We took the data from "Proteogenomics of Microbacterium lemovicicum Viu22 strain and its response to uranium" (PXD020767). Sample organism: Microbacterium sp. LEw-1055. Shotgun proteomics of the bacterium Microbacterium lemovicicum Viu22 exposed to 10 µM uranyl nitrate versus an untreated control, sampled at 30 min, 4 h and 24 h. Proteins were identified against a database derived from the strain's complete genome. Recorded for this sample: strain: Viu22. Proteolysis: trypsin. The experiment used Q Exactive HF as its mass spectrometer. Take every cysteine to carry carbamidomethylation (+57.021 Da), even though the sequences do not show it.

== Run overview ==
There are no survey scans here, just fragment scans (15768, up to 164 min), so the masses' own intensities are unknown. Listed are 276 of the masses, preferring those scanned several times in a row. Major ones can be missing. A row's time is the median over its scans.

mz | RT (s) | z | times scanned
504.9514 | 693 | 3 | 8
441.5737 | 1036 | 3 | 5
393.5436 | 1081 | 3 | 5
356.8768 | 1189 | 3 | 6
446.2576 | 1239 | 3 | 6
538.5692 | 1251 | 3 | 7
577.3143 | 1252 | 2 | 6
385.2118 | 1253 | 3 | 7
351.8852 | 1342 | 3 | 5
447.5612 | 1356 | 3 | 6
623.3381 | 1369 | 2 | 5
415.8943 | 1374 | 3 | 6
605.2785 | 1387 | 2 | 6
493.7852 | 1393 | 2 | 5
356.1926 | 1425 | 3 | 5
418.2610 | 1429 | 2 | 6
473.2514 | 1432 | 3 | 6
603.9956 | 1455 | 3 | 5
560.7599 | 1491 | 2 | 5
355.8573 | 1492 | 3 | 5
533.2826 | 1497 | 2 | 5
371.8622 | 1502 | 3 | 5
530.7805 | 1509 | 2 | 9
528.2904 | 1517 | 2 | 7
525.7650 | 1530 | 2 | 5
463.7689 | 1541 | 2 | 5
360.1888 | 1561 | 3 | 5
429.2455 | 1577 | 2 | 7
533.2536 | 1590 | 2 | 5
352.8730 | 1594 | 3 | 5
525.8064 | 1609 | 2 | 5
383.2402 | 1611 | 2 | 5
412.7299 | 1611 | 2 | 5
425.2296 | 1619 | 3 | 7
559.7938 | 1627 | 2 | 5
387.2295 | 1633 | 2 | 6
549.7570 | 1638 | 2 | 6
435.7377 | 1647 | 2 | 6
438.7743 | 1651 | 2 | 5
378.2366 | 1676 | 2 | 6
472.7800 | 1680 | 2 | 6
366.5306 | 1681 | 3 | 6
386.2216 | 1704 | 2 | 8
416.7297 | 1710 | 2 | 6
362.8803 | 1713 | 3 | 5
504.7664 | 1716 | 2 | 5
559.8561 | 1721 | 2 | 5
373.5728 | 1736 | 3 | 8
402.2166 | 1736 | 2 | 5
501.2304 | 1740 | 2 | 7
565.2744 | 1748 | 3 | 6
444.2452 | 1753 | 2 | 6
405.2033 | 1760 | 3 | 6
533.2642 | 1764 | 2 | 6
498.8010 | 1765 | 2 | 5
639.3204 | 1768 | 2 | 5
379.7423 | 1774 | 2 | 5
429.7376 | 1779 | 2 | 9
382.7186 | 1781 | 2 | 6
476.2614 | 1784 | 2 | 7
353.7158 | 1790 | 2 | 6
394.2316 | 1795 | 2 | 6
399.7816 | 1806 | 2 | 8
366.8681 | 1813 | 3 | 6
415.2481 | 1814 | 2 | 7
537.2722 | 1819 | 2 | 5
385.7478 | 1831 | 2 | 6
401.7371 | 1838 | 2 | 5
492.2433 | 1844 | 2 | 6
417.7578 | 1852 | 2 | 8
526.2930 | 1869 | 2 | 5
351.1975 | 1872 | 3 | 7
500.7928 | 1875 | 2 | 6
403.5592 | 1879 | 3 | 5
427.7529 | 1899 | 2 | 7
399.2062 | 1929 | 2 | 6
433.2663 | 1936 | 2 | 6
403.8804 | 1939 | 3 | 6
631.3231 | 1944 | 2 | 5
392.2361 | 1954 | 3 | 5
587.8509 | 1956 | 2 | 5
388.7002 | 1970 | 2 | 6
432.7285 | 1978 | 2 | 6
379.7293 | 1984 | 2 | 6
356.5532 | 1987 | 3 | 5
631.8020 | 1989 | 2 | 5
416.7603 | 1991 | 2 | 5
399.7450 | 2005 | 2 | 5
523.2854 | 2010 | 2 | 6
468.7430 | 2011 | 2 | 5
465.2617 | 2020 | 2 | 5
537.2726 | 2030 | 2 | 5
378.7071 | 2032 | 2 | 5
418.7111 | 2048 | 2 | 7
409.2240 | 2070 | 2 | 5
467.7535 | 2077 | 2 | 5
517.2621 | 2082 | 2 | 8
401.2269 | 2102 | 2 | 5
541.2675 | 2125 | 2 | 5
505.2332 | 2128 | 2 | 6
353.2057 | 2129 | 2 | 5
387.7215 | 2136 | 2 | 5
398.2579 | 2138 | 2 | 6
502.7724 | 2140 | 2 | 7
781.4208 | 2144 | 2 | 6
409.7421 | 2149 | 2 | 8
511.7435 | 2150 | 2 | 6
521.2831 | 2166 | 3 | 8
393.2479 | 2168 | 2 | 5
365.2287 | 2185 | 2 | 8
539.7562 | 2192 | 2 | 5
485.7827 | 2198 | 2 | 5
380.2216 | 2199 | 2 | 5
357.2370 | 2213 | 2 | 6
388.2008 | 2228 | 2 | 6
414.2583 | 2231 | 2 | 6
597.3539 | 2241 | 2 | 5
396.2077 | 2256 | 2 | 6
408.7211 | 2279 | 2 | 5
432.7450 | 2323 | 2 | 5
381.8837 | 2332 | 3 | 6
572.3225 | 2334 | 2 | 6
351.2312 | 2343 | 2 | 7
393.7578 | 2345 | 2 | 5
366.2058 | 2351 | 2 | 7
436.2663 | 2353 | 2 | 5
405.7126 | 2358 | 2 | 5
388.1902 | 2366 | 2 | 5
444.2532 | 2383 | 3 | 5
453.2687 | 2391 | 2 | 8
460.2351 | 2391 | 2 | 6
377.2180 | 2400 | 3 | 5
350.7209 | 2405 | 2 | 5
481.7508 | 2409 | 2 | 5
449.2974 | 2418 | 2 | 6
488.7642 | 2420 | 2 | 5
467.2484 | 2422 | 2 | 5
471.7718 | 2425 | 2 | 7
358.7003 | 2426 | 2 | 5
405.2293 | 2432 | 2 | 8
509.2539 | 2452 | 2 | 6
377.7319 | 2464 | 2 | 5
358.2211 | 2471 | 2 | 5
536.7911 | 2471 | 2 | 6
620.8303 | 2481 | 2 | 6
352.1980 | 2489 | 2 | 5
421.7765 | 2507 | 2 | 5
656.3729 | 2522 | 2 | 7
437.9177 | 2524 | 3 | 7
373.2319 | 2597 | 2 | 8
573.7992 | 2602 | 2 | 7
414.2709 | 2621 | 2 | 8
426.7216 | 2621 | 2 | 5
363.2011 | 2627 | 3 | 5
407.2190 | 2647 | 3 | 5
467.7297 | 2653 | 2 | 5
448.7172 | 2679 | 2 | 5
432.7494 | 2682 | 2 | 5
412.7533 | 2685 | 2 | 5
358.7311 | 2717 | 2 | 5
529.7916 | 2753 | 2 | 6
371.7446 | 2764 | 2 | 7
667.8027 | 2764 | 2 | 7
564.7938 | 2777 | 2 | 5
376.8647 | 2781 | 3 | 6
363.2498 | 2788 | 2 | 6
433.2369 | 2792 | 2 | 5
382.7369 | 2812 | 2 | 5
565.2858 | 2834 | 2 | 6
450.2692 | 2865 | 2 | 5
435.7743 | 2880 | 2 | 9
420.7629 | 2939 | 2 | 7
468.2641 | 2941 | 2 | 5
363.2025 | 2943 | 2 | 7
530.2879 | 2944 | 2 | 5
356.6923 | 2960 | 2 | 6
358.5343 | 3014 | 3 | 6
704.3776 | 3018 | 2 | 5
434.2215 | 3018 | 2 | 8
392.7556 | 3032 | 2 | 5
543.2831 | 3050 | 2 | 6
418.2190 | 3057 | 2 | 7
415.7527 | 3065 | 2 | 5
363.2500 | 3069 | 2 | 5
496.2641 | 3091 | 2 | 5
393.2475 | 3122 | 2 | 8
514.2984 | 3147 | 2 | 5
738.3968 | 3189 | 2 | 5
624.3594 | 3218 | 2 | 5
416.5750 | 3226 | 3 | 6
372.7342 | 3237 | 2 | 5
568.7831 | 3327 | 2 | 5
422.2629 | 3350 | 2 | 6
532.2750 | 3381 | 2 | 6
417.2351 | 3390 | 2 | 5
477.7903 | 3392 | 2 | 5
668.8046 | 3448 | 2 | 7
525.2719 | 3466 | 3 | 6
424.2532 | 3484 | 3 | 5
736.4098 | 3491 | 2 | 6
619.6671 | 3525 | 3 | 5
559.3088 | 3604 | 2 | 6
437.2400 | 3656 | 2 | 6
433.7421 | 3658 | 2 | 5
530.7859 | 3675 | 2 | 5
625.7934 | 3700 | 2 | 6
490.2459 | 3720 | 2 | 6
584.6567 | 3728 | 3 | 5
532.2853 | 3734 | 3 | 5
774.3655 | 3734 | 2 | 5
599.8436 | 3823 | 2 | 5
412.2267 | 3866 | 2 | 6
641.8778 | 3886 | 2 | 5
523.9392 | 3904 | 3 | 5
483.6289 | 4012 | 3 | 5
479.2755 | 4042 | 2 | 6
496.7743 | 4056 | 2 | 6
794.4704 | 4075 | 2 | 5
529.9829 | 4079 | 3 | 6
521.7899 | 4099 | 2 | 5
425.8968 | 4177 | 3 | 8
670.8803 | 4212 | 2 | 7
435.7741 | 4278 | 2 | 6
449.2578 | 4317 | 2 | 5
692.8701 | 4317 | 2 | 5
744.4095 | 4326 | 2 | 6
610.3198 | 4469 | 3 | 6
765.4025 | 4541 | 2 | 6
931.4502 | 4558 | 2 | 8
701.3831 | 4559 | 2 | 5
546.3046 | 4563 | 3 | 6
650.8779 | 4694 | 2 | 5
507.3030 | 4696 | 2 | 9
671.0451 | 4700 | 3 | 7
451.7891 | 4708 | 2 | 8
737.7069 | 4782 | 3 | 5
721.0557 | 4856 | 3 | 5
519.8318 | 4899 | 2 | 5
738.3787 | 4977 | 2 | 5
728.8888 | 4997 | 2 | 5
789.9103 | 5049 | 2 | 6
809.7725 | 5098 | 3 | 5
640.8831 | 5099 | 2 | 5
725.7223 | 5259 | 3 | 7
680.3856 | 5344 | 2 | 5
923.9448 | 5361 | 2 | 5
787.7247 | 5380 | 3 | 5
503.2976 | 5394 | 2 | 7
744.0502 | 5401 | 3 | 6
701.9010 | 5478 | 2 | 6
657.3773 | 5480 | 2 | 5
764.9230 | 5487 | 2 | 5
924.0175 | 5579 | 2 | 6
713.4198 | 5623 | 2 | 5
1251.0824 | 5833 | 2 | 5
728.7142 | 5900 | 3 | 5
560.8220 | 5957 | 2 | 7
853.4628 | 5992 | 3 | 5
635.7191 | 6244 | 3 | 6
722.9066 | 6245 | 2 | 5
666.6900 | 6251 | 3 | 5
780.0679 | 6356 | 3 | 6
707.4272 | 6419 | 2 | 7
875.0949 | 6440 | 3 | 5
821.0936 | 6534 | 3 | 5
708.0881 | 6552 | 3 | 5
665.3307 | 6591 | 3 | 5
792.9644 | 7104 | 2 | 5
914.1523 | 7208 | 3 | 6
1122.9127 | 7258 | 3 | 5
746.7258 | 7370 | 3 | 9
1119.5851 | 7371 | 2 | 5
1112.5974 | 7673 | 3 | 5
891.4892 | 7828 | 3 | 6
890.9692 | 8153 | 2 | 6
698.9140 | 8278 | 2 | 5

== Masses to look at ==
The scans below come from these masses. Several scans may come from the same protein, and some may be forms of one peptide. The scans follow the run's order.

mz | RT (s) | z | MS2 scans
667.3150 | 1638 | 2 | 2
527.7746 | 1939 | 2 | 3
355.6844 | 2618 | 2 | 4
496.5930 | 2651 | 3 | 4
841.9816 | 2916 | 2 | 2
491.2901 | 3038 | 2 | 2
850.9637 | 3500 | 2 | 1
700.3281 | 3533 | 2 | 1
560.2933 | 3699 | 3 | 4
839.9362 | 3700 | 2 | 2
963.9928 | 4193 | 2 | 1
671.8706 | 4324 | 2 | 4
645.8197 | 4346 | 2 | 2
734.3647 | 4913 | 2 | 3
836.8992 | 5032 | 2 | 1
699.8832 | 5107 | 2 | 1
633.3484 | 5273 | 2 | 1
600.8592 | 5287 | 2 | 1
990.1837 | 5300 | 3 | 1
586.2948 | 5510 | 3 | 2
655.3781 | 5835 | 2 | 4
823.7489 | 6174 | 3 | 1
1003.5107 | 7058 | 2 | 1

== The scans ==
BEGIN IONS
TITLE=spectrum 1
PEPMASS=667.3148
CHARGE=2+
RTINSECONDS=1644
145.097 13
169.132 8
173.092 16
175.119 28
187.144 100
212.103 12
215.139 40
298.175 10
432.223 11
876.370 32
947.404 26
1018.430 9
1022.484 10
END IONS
Fragment annotation:
ion	m/z
internal TA-CO	145.097
internal TA	173.092
y1	175.119
a2	187.144
b2	215.139
b3-H2O	298.175
y4	432.223
y8	876.370
y9	947.404
y10	1018.430
Proposed sequence: TLTAAGEEEGAER
Confidence: confident, 99%

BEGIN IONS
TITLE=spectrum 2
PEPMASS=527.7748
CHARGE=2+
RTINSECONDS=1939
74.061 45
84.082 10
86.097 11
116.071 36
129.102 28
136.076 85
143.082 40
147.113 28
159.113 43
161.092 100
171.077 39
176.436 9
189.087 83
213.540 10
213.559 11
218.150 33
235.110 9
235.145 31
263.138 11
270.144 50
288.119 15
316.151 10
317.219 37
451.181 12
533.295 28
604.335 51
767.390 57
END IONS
Fragment annotation:
ion	m/z
a1	74.061
imm(K-NH3)	84.082
y1-H2O	129.102
imm(Y)	136.076
y1	147.113
a2	161.092
b2-H2O	171.077
b2	189.087
y2	218.150
internal YA	235.110
internal VY-CO	235.145
internal VY	263.138
b3-H2O	270.144
internal ATD	288.119
internal TDV	316.151
y3	317.219
internal YATD	451.181
y5	533.295
y6	604.335
y7	767.390
Proposed sequence: TSVYATDVAK
Confidence: confident, 99%

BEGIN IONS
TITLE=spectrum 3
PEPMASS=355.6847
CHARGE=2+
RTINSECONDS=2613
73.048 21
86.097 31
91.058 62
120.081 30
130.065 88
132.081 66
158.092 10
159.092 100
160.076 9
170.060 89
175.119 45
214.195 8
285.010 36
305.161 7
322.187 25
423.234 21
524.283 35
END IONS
Fragment annotation: nothing assigned
Proposed sequence: unidentified

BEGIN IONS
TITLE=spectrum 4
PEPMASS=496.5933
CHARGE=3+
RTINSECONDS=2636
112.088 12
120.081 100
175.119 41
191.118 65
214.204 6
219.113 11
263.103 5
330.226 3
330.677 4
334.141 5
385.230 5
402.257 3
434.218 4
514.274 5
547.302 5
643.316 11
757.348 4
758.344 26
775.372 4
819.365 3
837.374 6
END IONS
Fragment annotation: nothing assigned
Proposed sequence: no peptide assigned

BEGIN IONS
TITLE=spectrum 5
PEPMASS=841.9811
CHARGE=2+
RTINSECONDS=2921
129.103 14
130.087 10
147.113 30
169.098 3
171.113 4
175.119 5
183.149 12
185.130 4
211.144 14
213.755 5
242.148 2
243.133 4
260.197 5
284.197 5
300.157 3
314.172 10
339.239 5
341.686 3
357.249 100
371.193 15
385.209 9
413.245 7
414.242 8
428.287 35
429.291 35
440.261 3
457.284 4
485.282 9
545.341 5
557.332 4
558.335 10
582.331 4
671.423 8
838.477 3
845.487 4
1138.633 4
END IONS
Fragment annotation:
ion	m/z
y1	175.119
y8-H2O(2+)	414.242
y5	545.341
b8	838.477
y8	845.487
b11	1138.633
Proposed sequence: RPGIVTVDGKDAISVR
Confidence: possible, 60%

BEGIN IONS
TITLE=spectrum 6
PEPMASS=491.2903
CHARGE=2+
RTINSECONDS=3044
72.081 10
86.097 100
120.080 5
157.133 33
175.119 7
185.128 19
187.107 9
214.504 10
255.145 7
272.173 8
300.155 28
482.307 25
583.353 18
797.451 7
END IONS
Fragment annotation:
ion	m/z
imm(V)	72.081
imm(L/I)	86.097
a2	157.133
y1	175.119
b2	185.128
y2-NH3	255.145
y2	272.173
b3	300.155
y4	482.307
y5	583.353
y7	797.451
Proposed sequence: LADVTPIPR
Confidence: confident, 99%

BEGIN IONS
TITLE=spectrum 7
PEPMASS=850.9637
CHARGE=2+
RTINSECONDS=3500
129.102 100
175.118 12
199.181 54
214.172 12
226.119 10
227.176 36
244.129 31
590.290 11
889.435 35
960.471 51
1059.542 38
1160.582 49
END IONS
Fragment annotation:
ion	m/z
y1	175.118
a2	199.181
b2	227.176
internal DK	244.129
y5	590.290
y8	889.435
y9	960.471
y10	1059.542
y11	1160.582
Proposed sequence: LLADKTVAGLEANTER
Confidence: probable, 90%

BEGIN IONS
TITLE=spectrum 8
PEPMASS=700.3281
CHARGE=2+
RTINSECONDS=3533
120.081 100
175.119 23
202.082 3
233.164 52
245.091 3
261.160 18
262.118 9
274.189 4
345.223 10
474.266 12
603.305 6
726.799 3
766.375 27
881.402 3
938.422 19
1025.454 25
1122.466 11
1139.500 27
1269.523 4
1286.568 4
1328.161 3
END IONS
Fragment annotation:
ion	m/z
imm(F)	120.081
y1	175.119
internal NS	202.082
a2	233.164
b2	261.160
internal FN	262.118
y2	274.189
y3	345.223
y4	474.266
y5	603.305
y6	766.375
y7	881.402
y8	938.422
y9	1025.454
y10-NH3	1122.466
y10	1139.500
y11	1286.568
Proposed sequence: IFNSGDYEEAVR
Confidence: confident, 99%

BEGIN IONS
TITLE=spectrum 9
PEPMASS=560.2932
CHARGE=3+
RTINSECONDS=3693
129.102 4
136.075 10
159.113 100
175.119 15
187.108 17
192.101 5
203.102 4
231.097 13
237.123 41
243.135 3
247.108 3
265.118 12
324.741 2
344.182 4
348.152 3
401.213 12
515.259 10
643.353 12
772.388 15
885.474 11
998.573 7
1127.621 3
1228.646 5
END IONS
Fragment annotation:
ion	m/z
imm(Y)	136.075
a2	159.113
y1	175.119
b2	187.108
internal TE-CO	203.102
internal TE	231.097
internal TY-CO	237.123
internal EL	243.135
internal TY-H2O	247.108
internal TY	265.118
internal TEL	344.182
y3	401.213
y4	515.259
y5	643.353
y6	772.388
y7	885.474
y8	998.573
y9	1127.621
y10	1228.646
Proposed sequence: SVTYTELLEKNPER
Confidence: confident, 99%

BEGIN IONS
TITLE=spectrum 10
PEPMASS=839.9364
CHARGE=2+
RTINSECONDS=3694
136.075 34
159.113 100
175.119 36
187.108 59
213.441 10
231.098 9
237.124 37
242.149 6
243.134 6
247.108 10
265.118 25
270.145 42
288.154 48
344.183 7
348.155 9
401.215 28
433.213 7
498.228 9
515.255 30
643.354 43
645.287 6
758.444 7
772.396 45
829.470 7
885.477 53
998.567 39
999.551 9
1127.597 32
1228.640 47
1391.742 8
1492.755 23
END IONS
The same neutral mass as scan 9, in a different charge state and at about the same time. The peaks in common include scan 9's y3, y4, y5, y6, y7, y8, y9 and y10.
Fragment annotation:
ion	m/z
imm(Y)	136.075
a2	159.113
y1	175.119
b2	187.108
internal TE	231.098
internal TY-CO	237.124
internal EL	243.134
internal TY-H2O	247.108
internal TY	265.118
b3-H2O	270.145
b3	288.154
internal TEL	344.183
y3	401.215
b4-H2O	433.213
y4-NH3	498.228
y4	515.255
y5	643.354
y6	772.396
y7	885.477
y8	998.567
y9	1127.597
y10	1228.640
y12	1492.755
Proposed sequence: SVTYTELLEKNPER
Confidence: confident, 99%

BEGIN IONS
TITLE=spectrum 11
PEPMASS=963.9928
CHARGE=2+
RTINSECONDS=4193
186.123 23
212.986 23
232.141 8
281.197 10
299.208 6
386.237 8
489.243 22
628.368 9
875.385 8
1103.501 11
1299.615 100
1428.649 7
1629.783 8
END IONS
Fragment annotation:
ion	m/z
b2	186.123
y2	232.141
b3-H2O	281.197
b3	299.208
b4	386.237
y4	489.243
b6	628.368
y8	875.385
y10	1103.501
y12	1299.615
y13	1428.649
Proposed sequence: GKLSLEPVVEEAADQEGR
Confidence: confident, 99%

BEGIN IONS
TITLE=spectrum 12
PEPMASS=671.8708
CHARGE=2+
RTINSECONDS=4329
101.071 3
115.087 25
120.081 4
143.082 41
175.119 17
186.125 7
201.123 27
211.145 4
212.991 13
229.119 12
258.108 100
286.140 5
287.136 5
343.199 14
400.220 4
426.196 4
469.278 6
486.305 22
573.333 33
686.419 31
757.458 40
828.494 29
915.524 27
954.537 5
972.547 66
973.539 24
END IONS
Fragment annotation:
ion	m/z
a2	115.087
b2	143.082
y1	175.119
internal LS	201.123
internal PL	211.145
internal DL	229.119
b3	258.108
internal DLG	286.140
internal GSAA	287.136
internal SAAL	343.199
y4-NH3	469.278
y4	486.305
y5	573.333
y6	686.419
y7	757.458
y8	828.494
y9	915.524
y10-H2O	954.537
y10	972.547
Proposed sequence: AADLGSAALSPLTR
Confidence: confident, 99%

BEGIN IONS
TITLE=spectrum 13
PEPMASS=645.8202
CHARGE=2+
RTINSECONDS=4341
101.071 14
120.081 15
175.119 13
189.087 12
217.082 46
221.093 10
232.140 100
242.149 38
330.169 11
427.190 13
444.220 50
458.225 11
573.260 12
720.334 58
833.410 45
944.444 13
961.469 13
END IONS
Fragment annotation:
ion	m/z
imm(Q)	101.071
imm(F)	120.081
y1	175.119
a2	189.087
b2	217.082
y2	232.140
internal IQ	242.149
b3	330.169
y4-NH3	427.190
y4	444.220
b4	458.225
y5	573.260
y6	720.334
y7	833.410
y8-NH3	944.444
y8	961.469
Proposed sequence: TDIQIFEPDGR
Confidence: confident, 99%

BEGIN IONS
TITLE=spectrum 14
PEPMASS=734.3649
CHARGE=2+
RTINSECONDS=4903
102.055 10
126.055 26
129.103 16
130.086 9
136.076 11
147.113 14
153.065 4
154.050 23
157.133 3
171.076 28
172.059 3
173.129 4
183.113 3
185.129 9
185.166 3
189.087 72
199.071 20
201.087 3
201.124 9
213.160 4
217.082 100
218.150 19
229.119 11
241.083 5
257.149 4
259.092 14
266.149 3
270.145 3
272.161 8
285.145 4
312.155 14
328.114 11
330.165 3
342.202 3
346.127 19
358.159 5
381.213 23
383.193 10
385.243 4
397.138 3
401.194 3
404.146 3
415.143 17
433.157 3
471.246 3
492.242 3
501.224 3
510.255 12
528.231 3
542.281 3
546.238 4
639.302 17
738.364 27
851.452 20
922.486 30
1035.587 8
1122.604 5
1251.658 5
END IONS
Fragment annotation:
ion	m/z
imm(E)	102.055
y1-H2O	129.103
y1-NH3	130.086
imm(Y)	136.076
y1	147.113
internal LA-CO	157.133
internal LA	185.129
internal LV-CO	185.166
a2	189.087
b2-H2O	199.071
y2-NH3	201.124
internal LV	213.160
b2	217.082
y2	218.150
internal VE	229.119
internal EE-H2O	241.083
internal EE	259.092
internal SLA	272.161
internal ESL-H2O	312.155
b3-H2O	328.114
internal ESL	330.165
internal LVE	342.202
b3	346.127
internal VEE	358.159
y3	381.213
internal SLAL	385.243
b4-H2O	415.143
b4	433.157
internal LVEE	471.246
y4-H2O	492.242
y4	510.255
b5-H2O	528.231
b5	546.238
y5	639.302
y6	738.364
y7	851.452
y8	922.486
y9	1035.587
y10	1122.604
y11	1251.658
Proposed sequence: SEESLALVEEYAK
Confidence: confident, 99%

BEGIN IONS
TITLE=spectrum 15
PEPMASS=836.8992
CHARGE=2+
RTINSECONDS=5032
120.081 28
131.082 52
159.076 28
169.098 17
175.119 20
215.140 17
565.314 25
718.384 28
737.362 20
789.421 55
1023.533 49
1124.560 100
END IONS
Fragment annotation:
ion	m/z
imm(F)	120.081
a2	131.082
b2	159.076
y1	175.119
y8	718.384
y9	789.421
y12	1124.560
Proposed sequence: SAADGFTSFATAAAGATR
Confidence: probable, 90%

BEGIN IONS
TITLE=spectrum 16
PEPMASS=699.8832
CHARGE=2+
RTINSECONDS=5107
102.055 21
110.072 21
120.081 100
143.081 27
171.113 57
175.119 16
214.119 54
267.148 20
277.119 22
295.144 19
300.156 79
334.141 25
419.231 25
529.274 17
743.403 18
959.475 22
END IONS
Fragment annotation:
ion	m/z
imm(E)	102.055
b2	143.081
y1	175.119
b3	214.119
y5	529.274
y7	743.403
y9	959.475
Proposed sequence: AAALLSELTAGEPR
Confidence: probable, 90%

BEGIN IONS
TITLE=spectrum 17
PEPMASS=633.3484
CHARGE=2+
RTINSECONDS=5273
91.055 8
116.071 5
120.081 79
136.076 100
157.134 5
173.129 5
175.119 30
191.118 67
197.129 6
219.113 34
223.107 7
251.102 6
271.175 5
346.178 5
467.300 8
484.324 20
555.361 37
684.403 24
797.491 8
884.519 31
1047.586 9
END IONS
Fragment annotation:
ion	m/z
imm(F)	120.081
imm(Y)	136.076
y1	175.119
a2	191.118
internal PV	197.129
b2	219.113
internal YS-CO	223.107
internal YS	251.102
y2-NH3	271.175
y4-NH3	467.300
y4	484.324
y5	555.361
y6	684.403
y7	797.491
y8	884.519
y9	1047.586
Proposed sequence: AFYSLEAPVLR
Confidence: probable, 95%

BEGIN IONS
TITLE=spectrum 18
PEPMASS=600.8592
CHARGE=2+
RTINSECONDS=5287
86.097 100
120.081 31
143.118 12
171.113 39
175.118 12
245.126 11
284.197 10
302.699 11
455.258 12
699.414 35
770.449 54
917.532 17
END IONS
Fragment annotation:
ion	m/z
imm(L/I)	86.097
imm(F)	120.081
a2	143.118
b2	171.113
y1	175.118
y2-NH3	245.126
b3	284.197
y4-NH3	455.258
y7	699.414
y8	770.449
y9	917.532
Proposed sequence: VAIFAGGIPLSR
Confidence: probable, 90%

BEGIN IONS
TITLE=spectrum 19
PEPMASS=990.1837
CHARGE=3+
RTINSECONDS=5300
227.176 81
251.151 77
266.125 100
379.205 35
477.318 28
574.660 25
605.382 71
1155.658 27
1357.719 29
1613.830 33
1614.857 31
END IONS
Fragment annotation:
ion	m/z
b2	227.176
internal IH	251.151
internal HQ	266.125
internal IHQ	379.205
b4	477.318
b5	605.382
y10	1155.658
y12	1357.719
y15	1613.830
Proposed sequence: ILIHQPAMGEAGHGQASDIEIQAAEILR
Confidence: possible, 60%

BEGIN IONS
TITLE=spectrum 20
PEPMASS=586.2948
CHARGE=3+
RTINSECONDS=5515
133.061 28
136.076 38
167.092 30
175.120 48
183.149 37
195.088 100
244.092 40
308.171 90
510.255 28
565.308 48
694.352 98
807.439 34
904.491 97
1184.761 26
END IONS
Fragment annotation:
ion	m/z
imm(Y)	136.076
a2	167.092
y1	175.120
b2	195.088
b3	308.171
b5	510.255
y4	565.308
y5	694.352
y6	807.439
y7	904.491
Proposed sequence: GHLMADIDPLEYVQR
Confidence: confident, 99%

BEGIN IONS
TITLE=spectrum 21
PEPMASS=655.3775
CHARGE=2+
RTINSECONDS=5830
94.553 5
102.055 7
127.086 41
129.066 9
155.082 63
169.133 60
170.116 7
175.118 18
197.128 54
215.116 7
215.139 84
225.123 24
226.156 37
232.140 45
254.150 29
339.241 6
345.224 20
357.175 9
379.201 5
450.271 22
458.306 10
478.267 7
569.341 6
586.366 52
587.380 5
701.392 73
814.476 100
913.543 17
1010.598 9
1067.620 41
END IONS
Fragment annotation:
ion	m/z
a1	102.055
internal GP-CO	127.086
internal GP	155.082
internal PV-CO	169.133
y1	175.118
internal PV	197.128
y2-NH3	215.116
a2	215.139
b2-H2O	225.123
y2	232.140
internal GPV	254.150
y3	345.224
internal LDQ	357.175
y4	458.306
b5-H2O	478.267
y5-NH3	569.341
y5	586.366
y6	701.392
y7	814.476
y8	913.543
y9	1010.598
y10	1067.620
Proposed sequence: EIGPVLDQIIGR
Confidence: confident, 99%

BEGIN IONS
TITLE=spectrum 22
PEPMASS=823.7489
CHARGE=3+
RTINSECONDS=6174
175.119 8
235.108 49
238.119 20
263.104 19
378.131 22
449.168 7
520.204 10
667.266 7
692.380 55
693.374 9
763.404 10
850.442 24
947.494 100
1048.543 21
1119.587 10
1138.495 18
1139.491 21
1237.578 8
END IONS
Fragment annotation:
ion	m/z
y1	175.119
a2	235.108
b2	263.104
b3	378.131
b4	449.168
b5	520.204
b6	667.266
y6	692.380
y7	763.404
y8	850.442
y9	947.494
y10	1048.543
y11	1119.587
b10	1138.495
b10+i	1139.491
b11	1237.578
Proposed sequence: DFDAAFEKVDVIATPSAPTTAFR
Confidence: confident, 99%

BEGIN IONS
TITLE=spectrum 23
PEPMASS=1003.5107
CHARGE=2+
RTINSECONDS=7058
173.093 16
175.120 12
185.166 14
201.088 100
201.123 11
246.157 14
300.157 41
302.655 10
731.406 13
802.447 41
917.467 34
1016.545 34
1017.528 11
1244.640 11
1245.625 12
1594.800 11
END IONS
Fragment annotation:
ion	m/z
a2	173.093
y1	175.120
b2	201.088
internal IS	201.123
y2	246.157
b3	300.157
y7	731.406
y8	802.447
y9	917.467
y10	1016.545
y12	1244.640
Proposed sequence: AEVISFDDLVDAGSIVEAR
Confidence: confident, 99%

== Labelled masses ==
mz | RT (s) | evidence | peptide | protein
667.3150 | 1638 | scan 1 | TLTAAGEEEGAER | -
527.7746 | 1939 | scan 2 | TSVYATDVAK | a variant or close relative of Multifunctional oxoglutarate decarboxylase/oxoglutarate dehydrogenase thiamine pyrophosphate-binding subunit/dihydrolipoyllysine-residue succinyltransferase subunit (A0AAD3ZZE2)
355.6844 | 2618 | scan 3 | no label | -
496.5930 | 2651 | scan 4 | no label | -
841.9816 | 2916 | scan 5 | RPGIVTVDGKDAISVR (uncertain) | -
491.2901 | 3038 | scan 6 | LADVTPIPR | -
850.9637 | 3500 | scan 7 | LLADKTVAGLEANTER | -
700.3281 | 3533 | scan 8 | IFNSGDYEEAVR | -
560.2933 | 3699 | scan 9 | SVTYTELLEKNPER | -
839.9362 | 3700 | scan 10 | SVTYTELLEKNPER | -
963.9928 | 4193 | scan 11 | GKLSLEPVVEEAADQEGR | -
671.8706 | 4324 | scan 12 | AADLGSAALSPLTR | -
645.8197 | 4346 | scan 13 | TDIQIFEPDGR | -
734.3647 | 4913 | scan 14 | SEESLALVEEYAK | -
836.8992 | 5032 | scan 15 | SAADGFTSFATAAAGATR | -
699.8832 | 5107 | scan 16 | AAALLSELTAGEPR | -
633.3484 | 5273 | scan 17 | AFYSLEAPVLR | -
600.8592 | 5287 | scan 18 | VAIFAGGIPLSR | -
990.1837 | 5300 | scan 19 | ILIHQPAMGEAGHGQASDIEIQAAEILR (uncertain) | clpP, if the peptide is right
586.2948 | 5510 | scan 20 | GHLMADIDPLEYVQR | Multifunctional oxoglutarate decarboxylase/oxoglutarate dehydrogenase thiamine pyrophosphate-binding subunit/dihydrolipoyllysine-residue succinyltransferase subunit (A0AAD3ZZE2)
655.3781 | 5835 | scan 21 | EIGPVLDQIIGR | -
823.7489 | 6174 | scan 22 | DFDAAFEKVDVIATPSAPTTAFR | -
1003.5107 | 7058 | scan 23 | AEVISFDDLVDAGSIVEAR | -

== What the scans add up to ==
- Scans 2 and 20: 2 peptides of Multifunctional oxoglutarate decarboxylase/oxoglutarate dehydrogenase thiamine pyrophosphate-binding subunit/dihydrolipoyllysine-residue succinyltransferase subunit (F6W70_06085, A0AAD3ZZE2, Microbacterium maritypicum) or of its close relatives.